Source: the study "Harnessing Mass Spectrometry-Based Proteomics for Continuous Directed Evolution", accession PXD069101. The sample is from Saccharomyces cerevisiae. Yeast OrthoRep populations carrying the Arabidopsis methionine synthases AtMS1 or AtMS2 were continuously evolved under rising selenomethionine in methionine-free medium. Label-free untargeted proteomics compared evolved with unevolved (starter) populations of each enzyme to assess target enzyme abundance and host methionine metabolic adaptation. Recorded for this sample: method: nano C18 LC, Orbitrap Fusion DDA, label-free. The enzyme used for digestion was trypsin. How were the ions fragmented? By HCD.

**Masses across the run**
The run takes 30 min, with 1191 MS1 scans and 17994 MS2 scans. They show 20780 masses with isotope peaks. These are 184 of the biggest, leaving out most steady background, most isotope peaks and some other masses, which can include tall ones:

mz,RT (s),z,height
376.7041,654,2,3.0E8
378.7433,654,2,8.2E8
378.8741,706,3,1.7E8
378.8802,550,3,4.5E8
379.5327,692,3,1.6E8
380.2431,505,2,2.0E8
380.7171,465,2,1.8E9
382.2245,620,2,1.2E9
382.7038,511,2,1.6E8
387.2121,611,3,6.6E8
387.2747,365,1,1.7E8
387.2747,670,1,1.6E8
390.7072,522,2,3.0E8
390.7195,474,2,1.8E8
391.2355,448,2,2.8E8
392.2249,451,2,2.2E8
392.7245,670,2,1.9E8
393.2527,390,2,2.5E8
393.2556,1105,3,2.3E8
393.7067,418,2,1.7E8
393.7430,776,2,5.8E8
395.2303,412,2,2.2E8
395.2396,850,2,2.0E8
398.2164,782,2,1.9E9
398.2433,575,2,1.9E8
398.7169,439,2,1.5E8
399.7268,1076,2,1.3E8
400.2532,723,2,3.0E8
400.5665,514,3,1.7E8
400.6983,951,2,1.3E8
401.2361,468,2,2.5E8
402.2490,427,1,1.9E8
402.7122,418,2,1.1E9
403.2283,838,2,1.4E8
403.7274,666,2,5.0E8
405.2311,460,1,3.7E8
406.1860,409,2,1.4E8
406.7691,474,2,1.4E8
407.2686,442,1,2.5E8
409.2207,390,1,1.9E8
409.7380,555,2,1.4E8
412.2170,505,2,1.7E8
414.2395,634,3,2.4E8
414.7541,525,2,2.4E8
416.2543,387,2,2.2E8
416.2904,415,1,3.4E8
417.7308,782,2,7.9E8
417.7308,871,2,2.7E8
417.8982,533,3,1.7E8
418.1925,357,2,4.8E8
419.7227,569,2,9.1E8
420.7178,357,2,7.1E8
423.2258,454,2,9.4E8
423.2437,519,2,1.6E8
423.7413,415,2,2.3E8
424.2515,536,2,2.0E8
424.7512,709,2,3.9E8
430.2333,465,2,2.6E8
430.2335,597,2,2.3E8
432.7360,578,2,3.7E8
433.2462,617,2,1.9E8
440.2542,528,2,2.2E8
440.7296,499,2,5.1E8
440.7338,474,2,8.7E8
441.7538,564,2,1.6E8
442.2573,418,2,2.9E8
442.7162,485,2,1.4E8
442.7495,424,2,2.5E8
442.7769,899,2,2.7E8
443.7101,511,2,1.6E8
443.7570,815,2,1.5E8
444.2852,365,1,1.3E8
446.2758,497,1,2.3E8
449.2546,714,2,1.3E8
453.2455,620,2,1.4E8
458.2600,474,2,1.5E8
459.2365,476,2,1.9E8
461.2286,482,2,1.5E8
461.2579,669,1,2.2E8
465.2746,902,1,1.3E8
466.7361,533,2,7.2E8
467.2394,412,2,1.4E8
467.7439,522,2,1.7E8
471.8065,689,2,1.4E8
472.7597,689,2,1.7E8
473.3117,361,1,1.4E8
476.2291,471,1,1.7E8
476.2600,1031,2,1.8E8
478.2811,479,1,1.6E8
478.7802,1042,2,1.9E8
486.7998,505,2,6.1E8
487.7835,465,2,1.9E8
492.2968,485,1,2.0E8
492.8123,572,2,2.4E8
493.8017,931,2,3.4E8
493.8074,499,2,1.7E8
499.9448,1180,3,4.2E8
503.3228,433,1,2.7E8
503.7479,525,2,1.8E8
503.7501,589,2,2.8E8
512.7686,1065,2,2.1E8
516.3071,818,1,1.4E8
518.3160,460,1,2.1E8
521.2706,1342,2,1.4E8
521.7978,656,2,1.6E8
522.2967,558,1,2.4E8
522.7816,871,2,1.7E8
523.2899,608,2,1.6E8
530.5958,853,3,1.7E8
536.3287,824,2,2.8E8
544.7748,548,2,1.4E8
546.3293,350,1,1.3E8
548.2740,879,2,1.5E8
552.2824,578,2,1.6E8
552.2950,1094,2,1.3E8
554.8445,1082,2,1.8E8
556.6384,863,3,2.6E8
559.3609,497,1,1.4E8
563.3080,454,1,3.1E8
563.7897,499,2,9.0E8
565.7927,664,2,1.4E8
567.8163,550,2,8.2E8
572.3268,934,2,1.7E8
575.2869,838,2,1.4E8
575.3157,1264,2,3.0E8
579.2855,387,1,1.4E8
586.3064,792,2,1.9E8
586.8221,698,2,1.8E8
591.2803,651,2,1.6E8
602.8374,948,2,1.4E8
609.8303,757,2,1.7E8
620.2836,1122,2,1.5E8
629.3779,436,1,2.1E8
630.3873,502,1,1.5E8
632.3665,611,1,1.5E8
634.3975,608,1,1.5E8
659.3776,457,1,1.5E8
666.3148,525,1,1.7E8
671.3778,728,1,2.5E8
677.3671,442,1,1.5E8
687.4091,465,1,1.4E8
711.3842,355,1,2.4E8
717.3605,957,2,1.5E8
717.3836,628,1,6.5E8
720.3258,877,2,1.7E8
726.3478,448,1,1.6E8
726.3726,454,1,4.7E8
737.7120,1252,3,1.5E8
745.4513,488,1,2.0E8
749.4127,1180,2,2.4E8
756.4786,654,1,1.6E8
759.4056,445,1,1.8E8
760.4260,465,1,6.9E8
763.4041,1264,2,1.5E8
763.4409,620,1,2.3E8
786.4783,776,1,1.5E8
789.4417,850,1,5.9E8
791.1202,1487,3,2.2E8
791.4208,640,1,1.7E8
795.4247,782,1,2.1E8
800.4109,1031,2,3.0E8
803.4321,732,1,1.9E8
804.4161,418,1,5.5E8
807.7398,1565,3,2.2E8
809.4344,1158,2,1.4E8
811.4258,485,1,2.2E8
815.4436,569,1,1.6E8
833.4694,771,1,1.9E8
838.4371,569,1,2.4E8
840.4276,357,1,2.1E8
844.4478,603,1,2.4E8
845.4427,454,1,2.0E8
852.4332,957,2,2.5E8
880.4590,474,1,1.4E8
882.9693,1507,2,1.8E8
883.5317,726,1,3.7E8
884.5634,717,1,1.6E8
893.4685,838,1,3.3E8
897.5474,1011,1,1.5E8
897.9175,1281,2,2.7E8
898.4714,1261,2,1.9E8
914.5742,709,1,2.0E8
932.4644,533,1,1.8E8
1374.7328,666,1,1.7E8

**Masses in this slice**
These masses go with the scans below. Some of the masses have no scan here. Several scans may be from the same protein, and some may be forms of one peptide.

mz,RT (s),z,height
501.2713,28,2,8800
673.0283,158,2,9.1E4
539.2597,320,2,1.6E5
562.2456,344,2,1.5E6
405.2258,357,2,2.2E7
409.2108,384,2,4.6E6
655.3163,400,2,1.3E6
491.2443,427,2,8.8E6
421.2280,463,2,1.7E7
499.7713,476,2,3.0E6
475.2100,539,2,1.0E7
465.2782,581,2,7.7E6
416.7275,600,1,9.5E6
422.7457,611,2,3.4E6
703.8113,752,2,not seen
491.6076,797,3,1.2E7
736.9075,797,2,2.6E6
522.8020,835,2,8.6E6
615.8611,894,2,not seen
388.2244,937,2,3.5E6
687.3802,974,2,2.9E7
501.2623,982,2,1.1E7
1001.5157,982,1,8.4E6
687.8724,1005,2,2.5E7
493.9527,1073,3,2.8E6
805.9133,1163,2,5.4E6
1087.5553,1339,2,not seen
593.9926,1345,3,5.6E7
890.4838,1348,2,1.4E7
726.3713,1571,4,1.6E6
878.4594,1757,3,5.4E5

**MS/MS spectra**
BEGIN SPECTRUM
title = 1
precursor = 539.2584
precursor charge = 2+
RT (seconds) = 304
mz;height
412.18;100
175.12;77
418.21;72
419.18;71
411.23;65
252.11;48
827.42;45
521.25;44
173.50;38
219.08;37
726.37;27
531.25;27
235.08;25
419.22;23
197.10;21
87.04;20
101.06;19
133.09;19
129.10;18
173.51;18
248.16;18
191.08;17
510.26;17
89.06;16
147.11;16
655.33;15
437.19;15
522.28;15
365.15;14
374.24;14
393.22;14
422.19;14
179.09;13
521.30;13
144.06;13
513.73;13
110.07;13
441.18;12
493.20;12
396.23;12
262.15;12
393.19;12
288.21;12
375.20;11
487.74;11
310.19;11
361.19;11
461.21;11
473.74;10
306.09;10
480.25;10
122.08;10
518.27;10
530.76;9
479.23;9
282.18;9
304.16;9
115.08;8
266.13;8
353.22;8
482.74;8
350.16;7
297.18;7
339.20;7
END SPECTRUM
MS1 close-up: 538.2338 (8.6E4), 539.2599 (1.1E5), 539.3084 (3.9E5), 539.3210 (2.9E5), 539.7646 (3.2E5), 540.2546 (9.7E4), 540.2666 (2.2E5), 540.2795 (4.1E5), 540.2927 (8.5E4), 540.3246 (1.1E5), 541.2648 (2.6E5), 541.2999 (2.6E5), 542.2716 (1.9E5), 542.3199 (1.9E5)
Explained peaks: nothing assigned
Best hit: unknown

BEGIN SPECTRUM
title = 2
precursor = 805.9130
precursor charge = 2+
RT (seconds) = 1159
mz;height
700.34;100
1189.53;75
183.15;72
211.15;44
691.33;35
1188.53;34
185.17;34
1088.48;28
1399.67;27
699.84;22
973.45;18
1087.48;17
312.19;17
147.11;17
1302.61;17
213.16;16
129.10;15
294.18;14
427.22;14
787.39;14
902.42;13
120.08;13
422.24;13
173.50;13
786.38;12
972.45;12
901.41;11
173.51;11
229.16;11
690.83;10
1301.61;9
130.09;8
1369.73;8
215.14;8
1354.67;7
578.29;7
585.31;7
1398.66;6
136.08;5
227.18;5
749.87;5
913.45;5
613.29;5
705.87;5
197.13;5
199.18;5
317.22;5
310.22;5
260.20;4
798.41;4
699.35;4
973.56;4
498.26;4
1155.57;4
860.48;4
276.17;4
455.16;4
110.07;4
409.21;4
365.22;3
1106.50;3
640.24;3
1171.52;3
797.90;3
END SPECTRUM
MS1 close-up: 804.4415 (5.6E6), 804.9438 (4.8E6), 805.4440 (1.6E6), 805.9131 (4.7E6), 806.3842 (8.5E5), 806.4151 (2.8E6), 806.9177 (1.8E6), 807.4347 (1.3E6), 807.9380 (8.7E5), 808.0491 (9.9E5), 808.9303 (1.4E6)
Explained peaks:
* 120.08 = imm F
* 129.10 = y1-H2O
* 130.09 = y1-NH3
* 136.08 = imm Y
* 147.11 = y1
* 185.17 = a2
* 213.16 = b2
* 276.17 = y2-H2O
* 294.18 = y2
* 310.22 = b3
* 312.19 = internal-PLT
* 365.22 = y3
* 422.24 = y4
* 427.22 = internal-PLTD
* 498.26 = internal-PLTDA
* 585.31 = y5
* 613.29 = internal-PLTDAD
* 690.83 = y13-H2O++
* 699.35 = y6
* 699.84 = y13++
* 786.38 = y7
* 901.41 = y8
* 972.45 = y9
* 1087.48 = y10
* 1188.53 = y11
* 1301.61 = y12
* 1398.66 = y13
Best hit: IVPLTDADSNYGAFK
Confidence: confident, 99%

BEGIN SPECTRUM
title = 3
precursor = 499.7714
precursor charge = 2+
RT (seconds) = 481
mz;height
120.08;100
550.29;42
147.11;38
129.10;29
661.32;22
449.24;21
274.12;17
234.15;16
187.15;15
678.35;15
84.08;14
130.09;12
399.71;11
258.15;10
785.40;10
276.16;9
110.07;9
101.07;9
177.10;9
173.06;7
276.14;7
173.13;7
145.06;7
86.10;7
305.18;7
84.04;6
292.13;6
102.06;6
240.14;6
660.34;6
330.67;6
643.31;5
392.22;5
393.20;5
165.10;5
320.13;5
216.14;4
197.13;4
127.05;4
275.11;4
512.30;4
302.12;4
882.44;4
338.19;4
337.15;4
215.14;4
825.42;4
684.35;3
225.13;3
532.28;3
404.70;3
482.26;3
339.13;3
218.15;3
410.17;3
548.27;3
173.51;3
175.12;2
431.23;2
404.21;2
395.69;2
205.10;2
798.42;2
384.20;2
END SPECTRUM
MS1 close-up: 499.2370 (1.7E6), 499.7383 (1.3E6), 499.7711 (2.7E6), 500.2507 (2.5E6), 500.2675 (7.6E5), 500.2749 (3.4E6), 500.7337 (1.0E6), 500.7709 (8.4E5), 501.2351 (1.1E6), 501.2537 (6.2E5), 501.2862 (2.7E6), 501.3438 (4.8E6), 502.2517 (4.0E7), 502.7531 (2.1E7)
Explained peaks:
* 84.04 = imm Q-NH3
* 84.08 = imm K-NH3
* 86.10 = imm L/I
* 101.07 = imm Q
* 110.07 = imm H
* 129.10 = y1-H2O
* 130.09 = y1-NH3
* 147.11 = y1
* 173.13 = a2
* 218.15 = y2
* 338.19 = b3
* 399.71 = y7++
* 548.27 = y5
* 798.42 = y7
Best hit: SLHLDSQAK
Confidence: confident, 98%
Probably co-isolated: NGFQTGSASK, 2+, precursor 498.75. Ions: y2 234.15, y3 305.18, y4 392.22, y5 449.24, y6 550.29, y7 678.35, y8 825.42, y9 882.44

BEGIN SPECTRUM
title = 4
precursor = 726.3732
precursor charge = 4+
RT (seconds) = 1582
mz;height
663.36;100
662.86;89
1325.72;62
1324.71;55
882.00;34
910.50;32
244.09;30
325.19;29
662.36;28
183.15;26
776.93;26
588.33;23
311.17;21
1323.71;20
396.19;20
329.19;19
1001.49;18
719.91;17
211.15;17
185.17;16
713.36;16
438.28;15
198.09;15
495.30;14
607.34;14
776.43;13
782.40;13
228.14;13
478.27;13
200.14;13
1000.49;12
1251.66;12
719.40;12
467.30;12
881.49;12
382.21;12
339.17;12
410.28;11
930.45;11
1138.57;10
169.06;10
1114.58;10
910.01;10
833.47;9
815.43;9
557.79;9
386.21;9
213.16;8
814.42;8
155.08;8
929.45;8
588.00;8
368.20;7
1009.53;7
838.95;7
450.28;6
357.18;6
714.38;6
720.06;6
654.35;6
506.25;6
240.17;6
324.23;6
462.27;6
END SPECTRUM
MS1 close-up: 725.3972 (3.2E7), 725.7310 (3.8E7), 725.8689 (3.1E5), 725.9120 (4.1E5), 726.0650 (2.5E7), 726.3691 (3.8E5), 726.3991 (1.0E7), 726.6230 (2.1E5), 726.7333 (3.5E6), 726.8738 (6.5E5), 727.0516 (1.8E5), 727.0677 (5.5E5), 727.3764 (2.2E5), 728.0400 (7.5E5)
Explained peaks: nothing assigned
Best hit: unassigned

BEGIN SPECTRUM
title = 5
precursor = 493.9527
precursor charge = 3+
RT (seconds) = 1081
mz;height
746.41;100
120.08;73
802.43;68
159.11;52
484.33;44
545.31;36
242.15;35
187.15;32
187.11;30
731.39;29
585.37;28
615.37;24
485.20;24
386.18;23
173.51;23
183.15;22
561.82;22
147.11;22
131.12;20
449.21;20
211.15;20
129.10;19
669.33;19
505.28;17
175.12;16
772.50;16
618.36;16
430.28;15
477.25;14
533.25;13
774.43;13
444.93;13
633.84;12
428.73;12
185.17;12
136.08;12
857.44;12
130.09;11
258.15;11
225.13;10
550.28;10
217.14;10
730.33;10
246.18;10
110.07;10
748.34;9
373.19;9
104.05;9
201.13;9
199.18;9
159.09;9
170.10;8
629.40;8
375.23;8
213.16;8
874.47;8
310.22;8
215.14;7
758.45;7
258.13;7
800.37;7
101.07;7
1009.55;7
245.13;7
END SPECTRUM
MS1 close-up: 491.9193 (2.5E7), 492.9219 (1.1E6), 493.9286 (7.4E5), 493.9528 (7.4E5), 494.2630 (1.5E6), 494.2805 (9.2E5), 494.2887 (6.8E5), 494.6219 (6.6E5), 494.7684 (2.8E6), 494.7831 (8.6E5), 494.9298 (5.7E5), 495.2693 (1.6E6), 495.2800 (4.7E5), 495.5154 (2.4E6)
Explained peaks:
* 110.07 = imm H
* 120.08 = imm F
* 129.10 = y1-H2O
* 130.09 = y1-NH3
* 147.11 = y1
* 217.14 = a2
* 245.13 = b2
* 246.18 = y2
* 444.93 = y14+++
* 505.28 = y11++
* 561.82 = y12++
* 618.36 = y13++
* 629.40 = y7
* 758.45 = y8
* 1009.55 = y11
Best hit: FPLIGGHEGAGVVVK
Confidence: confident, 99%

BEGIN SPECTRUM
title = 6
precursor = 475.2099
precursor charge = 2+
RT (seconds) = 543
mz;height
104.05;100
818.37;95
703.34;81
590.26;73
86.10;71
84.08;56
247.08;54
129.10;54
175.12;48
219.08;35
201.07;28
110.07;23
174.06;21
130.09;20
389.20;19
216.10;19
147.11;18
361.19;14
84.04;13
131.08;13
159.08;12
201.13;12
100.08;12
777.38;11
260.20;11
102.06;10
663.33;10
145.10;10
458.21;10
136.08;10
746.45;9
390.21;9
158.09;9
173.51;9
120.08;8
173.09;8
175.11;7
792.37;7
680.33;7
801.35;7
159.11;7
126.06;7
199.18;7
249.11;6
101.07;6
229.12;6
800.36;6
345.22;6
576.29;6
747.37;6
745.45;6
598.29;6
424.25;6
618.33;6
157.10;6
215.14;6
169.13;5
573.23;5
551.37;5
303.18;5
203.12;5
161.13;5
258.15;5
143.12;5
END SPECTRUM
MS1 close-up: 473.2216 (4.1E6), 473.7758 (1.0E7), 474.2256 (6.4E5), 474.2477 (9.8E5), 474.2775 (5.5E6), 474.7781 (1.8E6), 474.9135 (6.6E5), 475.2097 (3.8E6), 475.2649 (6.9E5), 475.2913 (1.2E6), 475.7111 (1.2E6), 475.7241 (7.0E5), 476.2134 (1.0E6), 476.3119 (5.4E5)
Explained peaks:
* 84.04 = imm E-H2O
* 86.10 = imm L/I
* 102.06 = imm E
* 104.05 = imm M
* 158.09 = y1-NH3
* 175.12 = y1
* 201.13 = internal-DL-CO
* 219.08 = a2
* 229.12 = internal-DL
* 247.08 = b2
* 361.19 = y3
* 458.21 = y4-NH3
* 573.23 = y5-NH3
* 590.26 = y5
* 703.34 = y6
* 800.36 = y7-H2O
* 801.35 = y7-NH3
* 818.37 = y7
Best hit: MDLDNGER
Confidence: confident, 99%

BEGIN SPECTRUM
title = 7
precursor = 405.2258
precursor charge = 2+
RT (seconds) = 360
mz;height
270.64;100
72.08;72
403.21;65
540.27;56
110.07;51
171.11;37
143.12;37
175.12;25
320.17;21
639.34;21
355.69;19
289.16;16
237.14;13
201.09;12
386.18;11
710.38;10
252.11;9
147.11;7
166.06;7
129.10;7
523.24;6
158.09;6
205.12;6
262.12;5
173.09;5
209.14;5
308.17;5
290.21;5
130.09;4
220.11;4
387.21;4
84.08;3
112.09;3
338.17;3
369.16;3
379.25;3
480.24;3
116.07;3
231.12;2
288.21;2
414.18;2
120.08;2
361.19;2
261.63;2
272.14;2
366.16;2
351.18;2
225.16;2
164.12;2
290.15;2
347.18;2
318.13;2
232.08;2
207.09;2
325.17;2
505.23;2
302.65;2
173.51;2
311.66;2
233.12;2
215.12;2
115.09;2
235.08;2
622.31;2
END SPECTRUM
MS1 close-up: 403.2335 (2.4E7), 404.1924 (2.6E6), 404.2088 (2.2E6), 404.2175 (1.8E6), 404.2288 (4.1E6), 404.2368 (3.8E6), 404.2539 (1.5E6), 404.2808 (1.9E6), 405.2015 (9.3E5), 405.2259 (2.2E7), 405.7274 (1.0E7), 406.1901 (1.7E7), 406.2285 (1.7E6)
Explained peaks:
* 72.08 = imm V
* 110.07 = imm H
* 112.09 = imm R-NH3
* 143.12 = a2
* 158.09 = y1-NH3
* 171.11 = b2
* 175.12 = y1
* 209.14 = internal-VH-CO
* 215.12 = y2-NH3
* 237.14 = internal-VH
* 252.11 = internal-HN
* 262.12 = y5-NH3++
* 270.64 = y5++
* 272.14 = y3-NH3
* 289.16 = y3
* 308.17 = internal-AVH
* 311.66 = y6-NH3++
* 320.17 = y6++
* 347.18 = y7-NH3++
* 351.18 = internal-VHN
* 355.69 = y7++
* 366.16 = internal-HNGG
* 386.18 = y4-NH3
* 403.21 = y4
* 523.24 = y5-NH3
* 540.27 = y5
* 622.31 = y6-NH3
* 639.34 = y6
* 710.38 = y7
Best hit: VAVHNGGR
Confidence: confident, 99%

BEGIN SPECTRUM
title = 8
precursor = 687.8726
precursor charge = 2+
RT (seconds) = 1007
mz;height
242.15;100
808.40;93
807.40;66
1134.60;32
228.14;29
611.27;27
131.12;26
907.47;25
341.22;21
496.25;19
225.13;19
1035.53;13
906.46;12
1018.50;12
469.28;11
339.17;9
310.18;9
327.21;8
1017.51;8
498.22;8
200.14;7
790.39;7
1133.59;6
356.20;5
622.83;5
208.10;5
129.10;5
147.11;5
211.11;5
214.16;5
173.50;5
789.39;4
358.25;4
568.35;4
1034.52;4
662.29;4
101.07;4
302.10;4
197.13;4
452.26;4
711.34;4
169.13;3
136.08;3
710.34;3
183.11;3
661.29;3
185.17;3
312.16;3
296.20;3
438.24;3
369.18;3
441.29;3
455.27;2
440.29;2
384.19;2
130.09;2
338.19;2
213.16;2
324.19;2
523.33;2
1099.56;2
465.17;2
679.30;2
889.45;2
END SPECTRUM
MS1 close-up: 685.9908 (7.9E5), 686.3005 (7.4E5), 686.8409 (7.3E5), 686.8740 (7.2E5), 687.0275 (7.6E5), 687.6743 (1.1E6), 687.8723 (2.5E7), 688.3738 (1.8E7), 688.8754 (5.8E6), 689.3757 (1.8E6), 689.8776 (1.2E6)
Explained peaks:
* 101.07 = imm Q
* 129.10 = y1-H2O
* 130.09 = y1-NH3
* 136.08 = imm Y
* 147.11 = y1
* 169.13 = internal-VP-CO
* 197.13 = internal-VP
* 200.14 = internal-QV-CO
* 214.16 = a2
* 225.13 = b2-NH3
* 228.14 = internal-QV
* 242.15 = b2
* 296.20 = internal-VPV
* 302.10 = internal-N(deam)GE
* 310.18 = y2
* 312.16 = internal-PVN(deam)
* 324.19 = b3-NH3
* 327.21 = internal-VQV
* 341.22 = b3
* 356.20 = internal-QVQ
* 369.18 = internal-PVN(deam)G
* 441.29 = a4
* 452.26 = b4-NH3
* 455.27 = internal-QVQV
* 465.17 = internal-N(deam)GEY
* 469.28 = b4
* 496.25 = y4
* 498.22 = internal-PVN(deam)GE
* 568.35 = b5
* 611.27 = y5
* 661.29 = internal-PVN(deam)GEY
* 710.34 = y6
* 789.39 = y7-H2O
* 807.40 = y7
* 906.46 = y8
* 1017.51 = y9-NH3
* 1034.52 = y9
* 1133.59 = y10
Best hit: LQVQVPVN(deam)GEYK
Confidence: confident, 99%

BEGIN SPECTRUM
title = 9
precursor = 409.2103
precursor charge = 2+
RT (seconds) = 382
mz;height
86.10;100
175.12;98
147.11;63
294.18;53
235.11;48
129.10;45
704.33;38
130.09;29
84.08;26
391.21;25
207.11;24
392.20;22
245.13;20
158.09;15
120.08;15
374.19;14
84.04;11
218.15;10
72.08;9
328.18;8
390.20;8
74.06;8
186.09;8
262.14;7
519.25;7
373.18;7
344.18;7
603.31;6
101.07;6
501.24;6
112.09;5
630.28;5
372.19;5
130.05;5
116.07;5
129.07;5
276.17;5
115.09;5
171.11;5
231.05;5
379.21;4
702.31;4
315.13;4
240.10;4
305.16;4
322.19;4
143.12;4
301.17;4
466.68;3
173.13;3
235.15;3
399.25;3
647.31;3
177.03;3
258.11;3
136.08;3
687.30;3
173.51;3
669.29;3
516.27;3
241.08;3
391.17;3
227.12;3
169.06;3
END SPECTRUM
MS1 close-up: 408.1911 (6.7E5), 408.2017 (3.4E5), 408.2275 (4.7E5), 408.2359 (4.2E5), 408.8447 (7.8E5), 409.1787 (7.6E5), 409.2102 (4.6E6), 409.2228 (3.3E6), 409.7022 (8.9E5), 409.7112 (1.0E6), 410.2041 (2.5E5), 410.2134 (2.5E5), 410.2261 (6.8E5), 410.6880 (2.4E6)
Explained peaks:
* 84.04 = imm E-H2O
* 84.08 = imm K-NH3
* 86.10 = imm L/I
* 101.07 = imm Q
* 129.10 = y1-H2O
* 130.09 = y1-NH3
* 143.12 = a2
* 147.11 = y1
* 171.11 = b2
* 262.14 = y2
* 315.13 = internal-GQE
* 372.19 = y3-H2O
* 373.18 = y3-NH3
* 390.20 = y3
* 501.24 = y4-H2O
* 519.25 = y4
* 630.28 = y5-NH3
* 647.31 = y5
* 687.30 = y6-NH3
* 704.33 = y6
Best hit: IGQEQDK
Confidence: confident, 99%

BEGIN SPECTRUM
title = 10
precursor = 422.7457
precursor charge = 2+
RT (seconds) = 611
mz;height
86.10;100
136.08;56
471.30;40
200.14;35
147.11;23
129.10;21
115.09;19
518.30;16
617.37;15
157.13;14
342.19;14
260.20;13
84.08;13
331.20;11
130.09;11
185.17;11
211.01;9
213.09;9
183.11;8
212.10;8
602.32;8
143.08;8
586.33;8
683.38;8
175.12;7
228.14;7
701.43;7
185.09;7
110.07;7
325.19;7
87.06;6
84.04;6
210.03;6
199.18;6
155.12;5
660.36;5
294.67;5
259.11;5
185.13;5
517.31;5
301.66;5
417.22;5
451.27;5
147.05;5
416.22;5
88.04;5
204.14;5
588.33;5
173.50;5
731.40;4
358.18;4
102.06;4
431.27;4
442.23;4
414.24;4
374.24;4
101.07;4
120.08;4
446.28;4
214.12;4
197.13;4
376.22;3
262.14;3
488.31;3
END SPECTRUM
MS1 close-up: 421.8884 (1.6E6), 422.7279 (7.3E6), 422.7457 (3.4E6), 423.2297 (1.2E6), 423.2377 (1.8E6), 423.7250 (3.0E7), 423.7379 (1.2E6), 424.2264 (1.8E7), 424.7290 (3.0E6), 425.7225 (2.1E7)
Explained peaks:
* 84.04 = imm E-H2O
* 84.08 = imm K-NH3
* 86.10 = imm L/I
* 102.06 = imm E
* 129.10 = y1-H2O
* 130.09 = y1-NH3
* 147.11 = y1
* 157.13 = a2
* 185.13 = b2
* 331.20 = y3
* 442.23 = y4-H2O
* 660.36 = y6
* 731.40 = y7
Best hit: LALSEPSK
Confidence: fairly confident, 90%
Probably co-isolated: YPDPNIK, 2+, precursor 423.73. Ions: y2 260.20, y3 374.24, y4 471.30, y5 586.33, y6 683.38

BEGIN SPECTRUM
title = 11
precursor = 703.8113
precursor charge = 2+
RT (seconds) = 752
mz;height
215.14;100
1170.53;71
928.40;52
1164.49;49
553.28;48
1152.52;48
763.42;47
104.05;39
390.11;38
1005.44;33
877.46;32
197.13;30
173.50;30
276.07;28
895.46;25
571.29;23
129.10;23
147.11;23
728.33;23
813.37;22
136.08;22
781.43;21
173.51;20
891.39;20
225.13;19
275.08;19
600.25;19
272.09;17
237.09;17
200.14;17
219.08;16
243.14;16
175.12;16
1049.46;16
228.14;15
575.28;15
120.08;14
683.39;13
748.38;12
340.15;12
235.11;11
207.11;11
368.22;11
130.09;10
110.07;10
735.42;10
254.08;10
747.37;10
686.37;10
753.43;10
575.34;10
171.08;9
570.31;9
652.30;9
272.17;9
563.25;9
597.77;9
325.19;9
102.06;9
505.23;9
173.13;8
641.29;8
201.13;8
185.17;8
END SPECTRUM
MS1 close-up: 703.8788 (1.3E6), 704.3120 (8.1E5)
Explained peaks:
* 102.06 = a1
* 104.05 = imm M
* 200.14 = internal-IN-CO
* 215.14 = a2
* 219.08 = y2-H2O
* 225.13 = b2-H2O
* 228.14 = internal-IN
* 237.09 = y2
* 243.14 = b2
* 275.08 = internal-NC(cam)
* 276.07 = internal-C(cam)D
* 325.19 = internal-PIN
* 340.15 = b3-H2O
* 390.11 = internal-NC(cam)D
* 553.28 = b5-H2O
* 571.29 = b5
* 600.25 = internal-PINC(cam)D
* 753.43 = a7
* 763.42 = b7-H2O
* 781.43 = b7
* 877.46 = b8-H2O
* 1049.46 = y9
* 1152.52 = b10-H2O
* 1164.49 = y10
* 1170.53 = b10
Best hit: EIDGRPINC(cam)DMS
Confidence: confident, 99%

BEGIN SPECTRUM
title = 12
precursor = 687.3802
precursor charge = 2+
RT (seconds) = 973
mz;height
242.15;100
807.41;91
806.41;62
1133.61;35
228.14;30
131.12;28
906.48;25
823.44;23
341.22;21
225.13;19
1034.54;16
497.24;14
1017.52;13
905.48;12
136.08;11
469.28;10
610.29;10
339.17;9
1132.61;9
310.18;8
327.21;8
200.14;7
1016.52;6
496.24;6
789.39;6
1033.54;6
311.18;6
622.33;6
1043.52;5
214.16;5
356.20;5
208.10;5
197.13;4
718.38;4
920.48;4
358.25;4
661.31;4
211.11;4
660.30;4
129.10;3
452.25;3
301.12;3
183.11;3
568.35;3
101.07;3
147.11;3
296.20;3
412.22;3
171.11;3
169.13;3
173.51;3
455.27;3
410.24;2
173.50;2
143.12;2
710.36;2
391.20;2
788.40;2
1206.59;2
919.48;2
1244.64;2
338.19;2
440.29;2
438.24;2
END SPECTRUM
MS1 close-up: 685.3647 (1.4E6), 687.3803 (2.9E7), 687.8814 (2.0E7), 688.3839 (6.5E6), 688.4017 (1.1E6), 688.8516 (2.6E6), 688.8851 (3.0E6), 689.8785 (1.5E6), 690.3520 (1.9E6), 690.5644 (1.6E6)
Against scan 8, the neutral mass is about 0.98 Da lighter. Shared peaks include scan 8's b2, b3, b4, b5, y1, y2 and y4. Shifted by that mass: that scan's y5 to 610.29, y7 to 806.41, y8 to 905.48, y9 to 1033.54, y10 to 1132.61.
Explained peaks:
* 101.07 = imm Q
* 129.10 = y1-H2O
* 136.08 = imm Y
* 147.11 = y1
* 169.13 = internal-VP-CO
* 197.13 = internal-VP
* 200.14 = internal-QV-CO
* 214.16 = a2
* 225.13 = b2-NH3
* 228.14 = internal-QV
* 242.15 = b2
* 296.20 = internal-VPV
* 301.12 = internal-NGE
* 310.18 = y2
* 311.18 = internal-PVN
* 327.21 = internal-VQV
* 341.22 = b3
* 356.20 = internal-QVQ
* 410.24 = internal-VPVN
* 452.25 = b4-NH3
* 455.27 = internal-QVQV
* 469.28 = b4
* 496.24 = y4
* 497.24 = internal-PVNGE
* 568.35 = b5
* 610.29 = y5
* 660.30 = internal-PVNGEY
* 788.40 = y7-H2O
* 806.41 = y7
* 905.48 = y8
* 1016.52 = y9-NH3
* 1033.54 = y9
* 1132.61 = y10
Best hit: LQVQVPVNGEYK
Confidence: confident, 99%

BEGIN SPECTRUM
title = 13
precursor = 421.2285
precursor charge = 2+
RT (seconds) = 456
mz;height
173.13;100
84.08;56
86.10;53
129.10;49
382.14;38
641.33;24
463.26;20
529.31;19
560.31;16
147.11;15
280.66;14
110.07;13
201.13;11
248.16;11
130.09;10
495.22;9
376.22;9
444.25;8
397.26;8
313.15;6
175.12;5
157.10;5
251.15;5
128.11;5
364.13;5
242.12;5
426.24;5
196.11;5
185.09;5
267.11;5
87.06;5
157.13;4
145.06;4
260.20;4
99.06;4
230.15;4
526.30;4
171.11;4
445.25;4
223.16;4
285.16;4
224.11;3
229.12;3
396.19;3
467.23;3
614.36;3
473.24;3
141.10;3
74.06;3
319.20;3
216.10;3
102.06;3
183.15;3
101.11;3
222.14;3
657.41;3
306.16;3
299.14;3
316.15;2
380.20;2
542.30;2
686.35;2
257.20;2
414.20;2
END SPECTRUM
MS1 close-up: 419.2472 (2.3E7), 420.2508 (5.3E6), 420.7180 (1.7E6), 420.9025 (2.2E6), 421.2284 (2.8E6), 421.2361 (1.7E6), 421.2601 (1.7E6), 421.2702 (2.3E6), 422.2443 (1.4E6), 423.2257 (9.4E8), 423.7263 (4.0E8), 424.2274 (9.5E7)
Explained peaks:
* 84.08 = imm K-NH3
* 86.10 = imm L/I
* 101.11 = imm K
* 102.06 = imm E
* 110.07 = imm H
* 129.10 = y1-H2O
* 130.09 = y1-NH3
* 147.11 = y1
* 173.13 = a2
* 201.13 = b2
* 260.20 = y2
* 316.15 = b3
* 364.13 = internal-DEH-H2O
* 380.20 = internal-EHI
* 382.14 = internal-DEH
* 397.26 = y3
* 495.22 = internal-IDEH
* 526.30 = y4
* 641.33 = y5
Best hit: SIDEHIK
Confidence: confident, 99%

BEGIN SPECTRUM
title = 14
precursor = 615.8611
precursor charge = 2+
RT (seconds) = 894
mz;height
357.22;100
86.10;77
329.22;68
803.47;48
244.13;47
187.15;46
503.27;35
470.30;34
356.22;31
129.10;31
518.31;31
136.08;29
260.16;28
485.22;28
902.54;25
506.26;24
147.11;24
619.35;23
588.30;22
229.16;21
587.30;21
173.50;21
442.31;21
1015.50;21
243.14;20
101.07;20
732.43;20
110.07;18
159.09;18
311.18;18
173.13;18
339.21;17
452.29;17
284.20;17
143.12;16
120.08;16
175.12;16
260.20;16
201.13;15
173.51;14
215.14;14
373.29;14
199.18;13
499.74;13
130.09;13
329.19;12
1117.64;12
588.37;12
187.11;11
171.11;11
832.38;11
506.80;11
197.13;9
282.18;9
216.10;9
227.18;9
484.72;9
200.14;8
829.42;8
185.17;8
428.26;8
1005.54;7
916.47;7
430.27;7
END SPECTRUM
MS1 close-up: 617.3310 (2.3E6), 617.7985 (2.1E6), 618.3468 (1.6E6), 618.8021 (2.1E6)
Explained peaks:
* 86.10 = imm L/I
* 101.07 = imm Q
* 129.10 = y1-H2O
* 130.09 = y1-NH3
* 147.11 = y1
* 173.13 = a2
* 201.13 = b2
* 284.20 = internal-VAL
* 311.18 = b3-H2O
* 329.19 = b3
* 428.26 = b4
* 506.26 = y5
* 506.80 = y10-H2O++
* 619.35 = y6
* 732.43 = y7
* 803.47 = y8
* 902.54 = y9
* 1117.64 = y11
Best hit: ISQVALLGNSTK
Confidence: confident, 99%

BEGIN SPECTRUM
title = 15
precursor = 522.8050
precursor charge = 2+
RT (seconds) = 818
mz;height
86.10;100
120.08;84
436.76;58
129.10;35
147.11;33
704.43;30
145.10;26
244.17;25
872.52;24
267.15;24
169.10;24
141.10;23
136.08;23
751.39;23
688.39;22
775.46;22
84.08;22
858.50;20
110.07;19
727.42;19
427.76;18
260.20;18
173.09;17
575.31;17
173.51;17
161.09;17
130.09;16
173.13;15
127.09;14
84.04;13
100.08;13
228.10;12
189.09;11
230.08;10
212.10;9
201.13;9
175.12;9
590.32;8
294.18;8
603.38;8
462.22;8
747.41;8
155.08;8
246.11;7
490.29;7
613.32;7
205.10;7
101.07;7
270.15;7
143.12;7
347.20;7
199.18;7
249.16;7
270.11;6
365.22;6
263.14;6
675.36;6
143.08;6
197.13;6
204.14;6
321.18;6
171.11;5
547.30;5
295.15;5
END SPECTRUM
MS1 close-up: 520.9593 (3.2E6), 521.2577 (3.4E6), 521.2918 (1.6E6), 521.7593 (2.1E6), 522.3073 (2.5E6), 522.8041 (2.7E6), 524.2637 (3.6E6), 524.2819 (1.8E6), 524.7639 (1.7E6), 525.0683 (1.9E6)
Explained peaks:
* 84.04 = imm E-H2O
* 84.08 = imm K-NH3
* 86.10 = imm L/I
* 129.10 = y1-H2O
* 130.09 = y1-NH3
* 145.10 = a2
* 147.11 = y1
* 155.08 = b2-H2O
* 173.09 = b2
* 260.20 = y2
* 270.15 = b3
* 427.76 = y8-H2O++
* 436.76 = y8++
* 490.29 = y4
* 603.38 = y5
* 613.32 = internal-PATLTE
* 704.43 = y6
* 775.46 = y7
* 872.52 = y8
Best hit: ATPATLTELK
Confidence: confident, 99%

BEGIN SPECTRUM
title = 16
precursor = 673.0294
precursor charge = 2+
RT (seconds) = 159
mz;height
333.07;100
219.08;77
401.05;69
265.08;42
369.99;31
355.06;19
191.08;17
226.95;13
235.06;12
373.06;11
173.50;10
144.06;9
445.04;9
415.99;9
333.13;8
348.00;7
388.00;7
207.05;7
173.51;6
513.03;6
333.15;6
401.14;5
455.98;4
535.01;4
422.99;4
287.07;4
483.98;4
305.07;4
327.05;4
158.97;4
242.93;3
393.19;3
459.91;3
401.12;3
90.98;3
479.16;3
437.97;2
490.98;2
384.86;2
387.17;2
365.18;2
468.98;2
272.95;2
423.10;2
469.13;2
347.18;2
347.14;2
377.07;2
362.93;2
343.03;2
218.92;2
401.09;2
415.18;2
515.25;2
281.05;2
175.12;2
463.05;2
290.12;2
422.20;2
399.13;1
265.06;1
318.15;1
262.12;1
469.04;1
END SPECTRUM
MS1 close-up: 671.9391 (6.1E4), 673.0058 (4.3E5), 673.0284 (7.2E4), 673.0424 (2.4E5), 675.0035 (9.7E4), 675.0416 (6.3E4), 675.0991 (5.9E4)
Explained peaks: nothing assigned
Best hit: not identified

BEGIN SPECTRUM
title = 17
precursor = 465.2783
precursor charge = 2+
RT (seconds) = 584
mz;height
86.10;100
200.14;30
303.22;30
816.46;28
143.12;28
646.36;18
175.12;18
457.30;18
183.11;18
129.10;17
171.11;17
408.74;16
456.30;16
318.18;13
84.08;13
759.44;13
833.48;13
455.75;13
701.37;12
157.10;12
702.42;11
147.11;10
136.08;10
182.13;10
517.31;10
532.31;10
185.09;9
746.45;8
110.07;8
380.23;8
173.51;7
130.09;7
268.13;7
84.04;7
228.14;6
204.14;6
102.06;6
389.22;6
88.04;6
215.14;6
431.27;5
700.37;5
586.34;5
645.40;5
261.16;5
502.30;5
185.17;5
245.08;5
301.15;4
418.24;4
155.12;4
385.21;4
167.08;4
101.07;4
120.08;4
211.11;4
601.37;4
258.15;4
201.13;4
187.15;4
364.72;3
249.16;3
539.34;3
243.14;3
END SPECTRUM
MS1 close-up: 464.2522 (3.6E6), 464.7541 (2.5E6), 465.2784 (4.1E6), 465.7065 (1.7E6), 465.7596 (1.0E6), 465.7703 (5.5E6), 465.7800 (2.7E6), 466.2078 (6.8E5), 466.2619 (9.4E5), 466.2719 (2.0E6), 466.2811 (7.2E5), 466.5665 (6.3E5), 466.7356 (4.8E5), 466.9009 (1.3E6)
Explained peaks:
* 84.04 = imm E-H2O
* 84.08 = imm K-NH3
* 86.10 = imm L/I
* 88.04 = imm D
* 102.06 = imm E
* 143.12 = a2
* 171.11 = b2
* 175.12 = y1
* 215.14 = internal-LE-CO
* 243.14 = internal-LE
* 303.22 = y2
* 380.23 = y6++
* 408.74 = y7++
* 418.24 = y3
* 517.31 = y4
* 646.36 = y5
* 759.44 = y6
* 816.46 = y7
Best hit: IGLEVDKR
Confidence: confident, 99%

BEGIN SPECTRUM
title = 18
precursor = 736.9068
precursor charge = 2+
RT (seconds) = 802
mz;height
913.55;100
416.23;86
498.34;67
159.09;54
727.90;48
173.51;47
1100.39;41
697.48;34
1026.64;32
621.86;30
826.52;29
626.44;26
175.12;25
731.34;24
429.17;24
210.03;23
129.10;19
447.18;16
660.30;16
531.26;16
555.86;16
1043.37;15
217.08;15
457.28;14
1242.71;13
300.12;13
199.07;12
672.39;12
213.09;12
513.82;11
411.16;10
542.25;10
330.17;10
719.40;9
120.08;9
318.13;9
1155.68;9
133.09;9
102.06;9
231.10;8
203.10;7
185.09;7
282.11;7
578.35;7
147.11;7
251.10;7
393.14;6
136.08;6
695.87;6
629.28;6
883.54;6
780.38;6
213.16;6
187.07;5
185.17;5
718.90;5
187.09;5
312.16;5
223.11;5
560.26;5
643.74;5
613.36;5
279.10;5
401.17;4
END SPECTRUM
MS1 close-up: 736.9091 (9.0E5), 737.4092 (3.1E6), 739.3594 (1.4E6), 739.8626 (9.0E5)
Explained peaks:
* 102.06 = a1
* 175.12 = y1
* 199.07 = internal-SE-H2O
* 203.10 = a2
* 213.09 = b2-H2O
* 217.08 = internal-SE
* 231.10 = b2
* 300.12 = b3-H2O
* 312.16 = internal-SEL-H2O
* 318.13 = b3
* 330.17 = internal-SEL
* 429.17 = b4-H2O
* 447.18 = b4
* 457.28 = y8++
* 498.34 = y4
* 513.82 = y9++
* 542.25 = b5-H2O
* 560.26 = b5
* 578.35 = y10++
* 621.86 = y11++
* 626.44 = y5
* 629.28 = b6-H2O
* 672.39 = y12++
* 697.48 = y6
* 727.90 = p-H2O++
* 826.52 = y7
* 913.55 = y8
* 1026.64 = y9
* 1155.68 = y10
* 1242.71 = y11
Best hit: ETSELSEAKPLIR
Confidence: confident, 99%

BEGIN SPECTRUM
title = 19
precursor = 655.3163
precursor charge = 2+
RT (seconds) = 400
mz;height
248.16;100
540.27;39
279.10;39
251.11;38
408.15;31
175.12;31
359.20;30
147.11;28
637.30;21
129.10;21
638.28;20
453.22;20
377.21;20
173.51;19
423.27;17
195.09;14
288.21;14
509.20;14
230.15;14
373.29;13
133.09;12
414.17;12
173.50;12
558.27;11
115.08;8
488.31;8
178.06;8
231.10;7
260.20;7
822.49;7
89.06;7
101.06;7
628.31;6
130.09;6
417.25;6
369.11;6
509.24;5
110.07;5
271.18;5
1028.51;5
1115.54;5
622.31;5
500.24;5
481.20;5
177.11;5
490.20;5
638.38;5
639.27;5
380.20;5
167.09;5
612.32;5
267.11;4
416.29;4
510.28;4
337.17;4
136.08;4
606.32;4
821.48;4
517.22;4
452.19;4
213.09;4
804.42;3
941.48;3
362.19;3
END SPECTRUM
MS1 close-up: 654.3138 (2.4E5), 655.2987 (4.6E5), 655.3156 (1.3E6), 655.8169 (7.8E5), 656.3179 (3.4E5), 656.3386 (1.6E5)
Explained peaks:
* 110.07 = imm H
* 129.10 = y1-H2O
* 130.09 = y1-NH3
* 147.11 = y1
* 167.09 = a2
* 195.09 = b2
* 260.20 = y2
* 481.20 = b9-H2O++
* 490.20 = b9++
* 558.27 = y10++
* 804.42 = y7
* 941.48 = y8
* 1028.51 = y9
* 1115.54 = y10
Best hit: GHSSHDEQTAIK
Confidence: fairly confident, 90%

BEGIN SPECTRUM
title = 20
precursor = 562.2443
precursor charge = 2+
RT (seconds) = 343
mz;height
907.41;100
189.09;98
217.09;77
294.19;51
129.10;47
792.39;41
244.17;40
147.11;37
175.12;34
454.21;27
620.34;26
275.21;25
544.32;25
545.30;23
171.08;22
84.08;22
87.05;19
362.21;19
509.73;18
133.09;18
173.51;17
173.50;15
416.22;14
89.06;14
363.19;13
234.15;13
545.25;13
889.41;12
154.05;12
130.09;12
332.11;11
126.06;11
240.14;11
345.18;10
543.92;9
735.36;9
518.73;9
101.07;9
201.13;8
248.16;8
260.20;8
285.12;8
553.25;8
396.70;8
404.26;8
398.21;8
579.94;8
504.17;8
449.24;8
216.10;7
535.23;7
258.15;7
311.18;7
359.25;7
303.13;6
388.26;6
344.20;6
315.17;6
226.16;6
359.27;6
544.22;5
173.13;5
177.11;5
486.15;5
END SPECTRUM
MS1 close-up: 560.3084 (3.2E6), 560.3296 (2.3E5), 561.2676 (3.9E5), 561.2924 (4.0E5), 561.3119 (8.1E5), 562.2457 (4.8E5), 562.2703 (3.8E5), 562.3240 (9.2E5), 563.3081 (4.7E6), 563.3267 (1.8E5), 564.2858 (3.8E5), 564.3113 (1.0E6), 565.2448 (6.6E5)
Explained peaks:
* 84.08 = imm K-NH3
* 129.10 = y1-H2O
* 130.09 = y1-NH3
* 147.11 = y1
* 189.09 = a2
* 217.09 = b2
* 240.14 = internal-EK-H2O
* 258.15 = internal-EK
* 275.21 = y2
* 332.11 = b3
* 396.70 = y7++
* 404.26 = y3
* 454.21 = y8++
* 486.15 = b5-H2O
* 504.17 = b5
* 509.73 = y9-H2O++
* 518.73 = y9++
* 553.25 = p-H2O++
* 620.34 = y5
* 735.36 = y6
* 792.39 = y7
* 889.41 = y8-H2O
* 907.41 = y8
Best hit: SEDGDSEEKK
Confidence: confident, 99%

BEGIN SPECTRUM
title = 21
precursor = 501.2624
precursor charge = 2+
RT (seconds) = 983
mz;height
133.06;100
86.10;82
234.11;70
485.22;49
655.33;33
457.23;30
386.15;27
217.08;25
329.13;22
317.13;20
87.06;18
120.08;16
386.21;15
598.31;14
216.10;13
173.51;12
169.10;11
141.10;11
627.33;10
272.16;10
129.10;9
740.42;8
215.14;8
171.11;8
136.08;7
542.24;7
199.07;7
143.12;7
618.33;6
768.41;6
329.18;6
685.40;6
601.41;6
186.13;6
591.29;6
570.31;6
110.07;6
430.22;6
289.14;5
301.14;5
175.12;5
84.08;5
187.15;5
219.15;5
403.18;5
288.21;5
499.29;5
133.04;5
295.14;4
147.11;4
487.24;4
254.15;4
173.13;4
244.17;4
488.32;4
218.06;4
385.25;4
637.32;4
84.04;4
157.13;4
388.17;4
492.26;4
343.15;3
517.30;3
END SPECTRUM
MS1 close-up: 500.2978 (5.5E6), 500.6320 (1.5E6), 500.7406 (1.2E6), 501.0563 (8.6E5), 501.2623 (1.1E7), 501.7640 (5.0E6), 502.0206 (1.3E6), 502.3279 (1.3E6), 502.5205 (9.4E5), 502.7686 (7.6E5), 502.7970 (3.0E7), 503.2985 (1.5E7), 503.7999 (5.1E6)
Explained peaks:
* 86.10 = imm L/I
* 87.06 = imm N
* 133.04 = imm C(cam)
* 133.06 = y1
* 141.10 = a2
* 143.12 = internal-IG-CO
* 169.10 = b2
* 171.11 = internal-IG
* 187.15 = internal-LT-CO
* 215.14 = internal-LT
* 216.10 = y2-H2O
* 217.08 = y2-NH3
* 218.06 = internal-C(cam)G
* 234.11 = y2
* 254.15 = internal-GLT-H2O
* 272.16 = internal-GLT
* 301.14 = a3
* 317.13 = internal-C(cam)GV
* 329.13 = b3
* 329.18 = y3-H2O
* 385.25 = internal-IGLT
* 386.15 = b4
* 386.21 = y4-H2O
* 388.17 = internal-AC(cam)GV
* 430.22 = internal-C(cam)GVI
* 457.23 = a5
* 485.22 = b5
* 492.26 = p-H2O++
* 499.29 = y5-H2O
* 517.30 = y5
* 570.31 = a6
* 598.31 = b6
* 627.33 = a7
* 637.32 = b7-H2O
* 655.33 = b7
* 740.42 = a8
* 768.41 = b8
Best hit: PAC(cam)GVIGLTN
Confidence: confident, 99%

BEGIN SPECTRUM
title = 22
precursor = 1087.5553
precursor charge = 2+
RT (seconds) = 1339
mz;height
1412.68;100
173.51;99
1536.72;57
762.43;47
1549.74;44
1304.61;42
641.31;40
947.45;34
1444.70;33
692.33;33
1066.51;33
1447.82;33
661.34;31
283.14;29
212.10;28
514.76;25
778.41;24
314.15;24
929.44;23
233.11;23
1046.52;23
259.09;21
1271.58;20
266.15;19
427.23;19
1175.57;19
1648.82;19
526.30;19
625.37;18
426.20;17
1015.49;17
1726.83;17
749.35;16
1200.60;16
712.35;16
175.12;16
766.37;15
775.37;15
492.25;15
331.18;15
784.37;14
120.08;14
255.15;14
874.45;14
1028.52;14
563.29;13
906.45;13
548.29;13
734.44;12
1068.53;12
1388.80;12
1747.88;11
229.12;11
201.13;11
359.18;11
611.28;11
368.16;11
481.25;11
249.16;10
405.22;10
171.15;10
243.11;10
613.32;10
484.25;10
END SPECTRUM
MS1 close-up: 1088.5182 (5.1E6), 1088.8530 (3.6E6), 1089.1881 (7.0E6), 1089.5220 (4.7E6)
Explained peaks:
* 175.12 = y1
* 243.11 = b3
* 314.15 = b4
* 405.22 = internal-LYGA
* 427.23 = b5
* 526.30 = b6
* 625.37 = b7
* 734.44 = a8
* 762.43 = b8
* 766.37 = y13-H2O++
* 775.37 = y13++
* 874.45 = y15++
* 1200.60 = y10
* 1412.68 = y12
* 1549.74 = y13
* 1648.82 = y14
* 1747.88 = y15
Best hit: GGQAIVVHPDYLYGAITEDR
Confidence: fairly confident, 90%

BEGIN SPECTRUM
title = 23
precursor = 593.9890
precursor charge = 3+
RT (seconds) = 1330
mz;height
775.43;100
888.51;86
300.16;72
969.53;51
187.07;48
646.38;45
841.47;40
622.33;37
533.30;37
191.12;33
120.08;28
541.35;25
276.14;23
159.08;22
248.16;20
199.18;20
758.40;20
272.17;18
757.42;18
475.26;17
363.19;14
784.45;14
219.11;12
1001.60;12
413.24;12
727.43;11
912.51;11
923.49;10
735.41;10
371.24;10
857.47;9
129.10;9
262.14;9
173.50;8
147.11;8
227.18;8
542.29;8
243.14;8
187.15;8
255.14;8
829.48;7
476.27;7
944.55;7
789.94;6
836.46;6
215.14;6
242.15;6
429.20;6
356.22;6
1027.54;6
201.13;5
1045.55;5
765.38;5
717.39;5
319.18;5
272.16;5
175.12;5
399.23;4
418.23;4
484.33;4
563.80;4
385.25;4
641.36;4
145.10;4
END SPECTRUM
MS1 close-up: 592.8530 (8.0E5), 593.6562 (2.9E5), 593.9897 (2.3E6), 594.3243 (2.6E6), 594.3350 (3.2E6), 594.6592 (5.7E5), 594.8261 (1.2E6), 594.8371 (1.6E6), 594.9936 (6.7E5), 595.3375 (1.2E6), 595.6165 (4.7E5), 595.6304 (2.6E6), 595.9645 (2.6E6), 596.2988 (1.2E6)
Explained peaks:
* 120.08 = imm F
* 129.10 = y1-H2O
* 147.11 = y1
* 262.14 = y2
* 418.23 = y4
* 475.26 = y5
* 622.33 = y6
* 735.41 = y7
* 758.40 = b7
* 789.94 = y15++
* 829.48 = a8
* 836.46 = y8
* 857.47 = b8
* 923.49 = y9
* 1027.54 = b10-H2O
* 1045.55 = b10
Best hit: NSVRPFGVSTIFGGVDK
Confidence: confident, 99%

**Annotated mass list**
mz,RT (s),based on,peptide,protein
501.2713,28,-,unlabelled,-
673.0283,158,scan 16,unlabelled,-
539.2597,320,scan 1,unlabelled,-
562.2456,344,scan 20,SEDGDSEEKK,CBF5
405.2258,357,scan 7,VAVHNGGR,RPL9A
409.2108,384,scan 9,IGQEQDK,MDH3
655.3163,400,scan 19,GHSSHDEQTAIK,MET22
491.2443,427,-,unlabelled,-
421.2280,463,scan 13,SIDEHIK,EXG1
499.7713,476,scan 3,SLHLDSQAK,MET22
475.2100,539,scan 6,MDLDNGER,FAS2
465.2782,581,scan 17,IGLEVDKR,LPD1
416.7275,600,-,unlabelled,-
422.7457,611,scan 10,LALSEPSK,GSH2
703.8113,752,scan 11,EIDGRPINC(cam)DMS,NSR1
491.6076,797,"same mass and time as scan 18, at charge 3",ETSELSEAKPLIR,AHA1
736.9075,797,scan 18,ETSELSEAKPLIR,AHA1
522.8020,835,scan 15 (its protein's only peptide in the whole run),ATPATLTELK,SRB2 (rests on one peptide)
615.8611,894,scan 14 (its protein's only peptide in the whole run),ISQVALLGNSTK,VPS29 (rests on one peptide)
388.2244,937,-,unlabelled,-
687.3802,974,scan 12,LQVQVPVNGEYK,HIS1
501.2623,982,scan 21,PAC(cam)GVIGLTN,SOD1
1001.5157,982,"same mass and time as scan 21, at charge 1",PAC(cam)GVIGLTN,SOD1
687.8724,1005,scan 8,LQVQVPVN(deam)GEYK,HIS1
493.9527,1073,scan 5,FPLIGGHEGAGVVVK,ADH5
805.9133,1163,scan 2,IVPLTDADSNYGAFK,SOL3
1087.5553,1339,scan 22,GGQAIVVHPDYLYGAITEDR,FAS2
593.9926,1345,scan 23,NSVRPFGVSTIFGGVDK,PRE10
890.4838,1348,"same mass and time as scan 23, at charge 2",NSVRPFGVSTIFGGVDK,PRE10
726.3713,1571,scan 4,unlabelled,-
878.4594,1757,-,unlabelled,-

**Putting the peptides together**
- Scans 3 and 19: 2 peptides of 3'(2'),5'-bisphosphate nucleotidase (MET22, P32179). These scans cover residues 240-251 and 259-267 of its 357 residues.
- Scans 6 and 22: 2 peptides of Fatty acid synthase subunit alpha (FAS2, P19097). These scans cover residues 352-359 and 1650-1669 of its 1887 residues.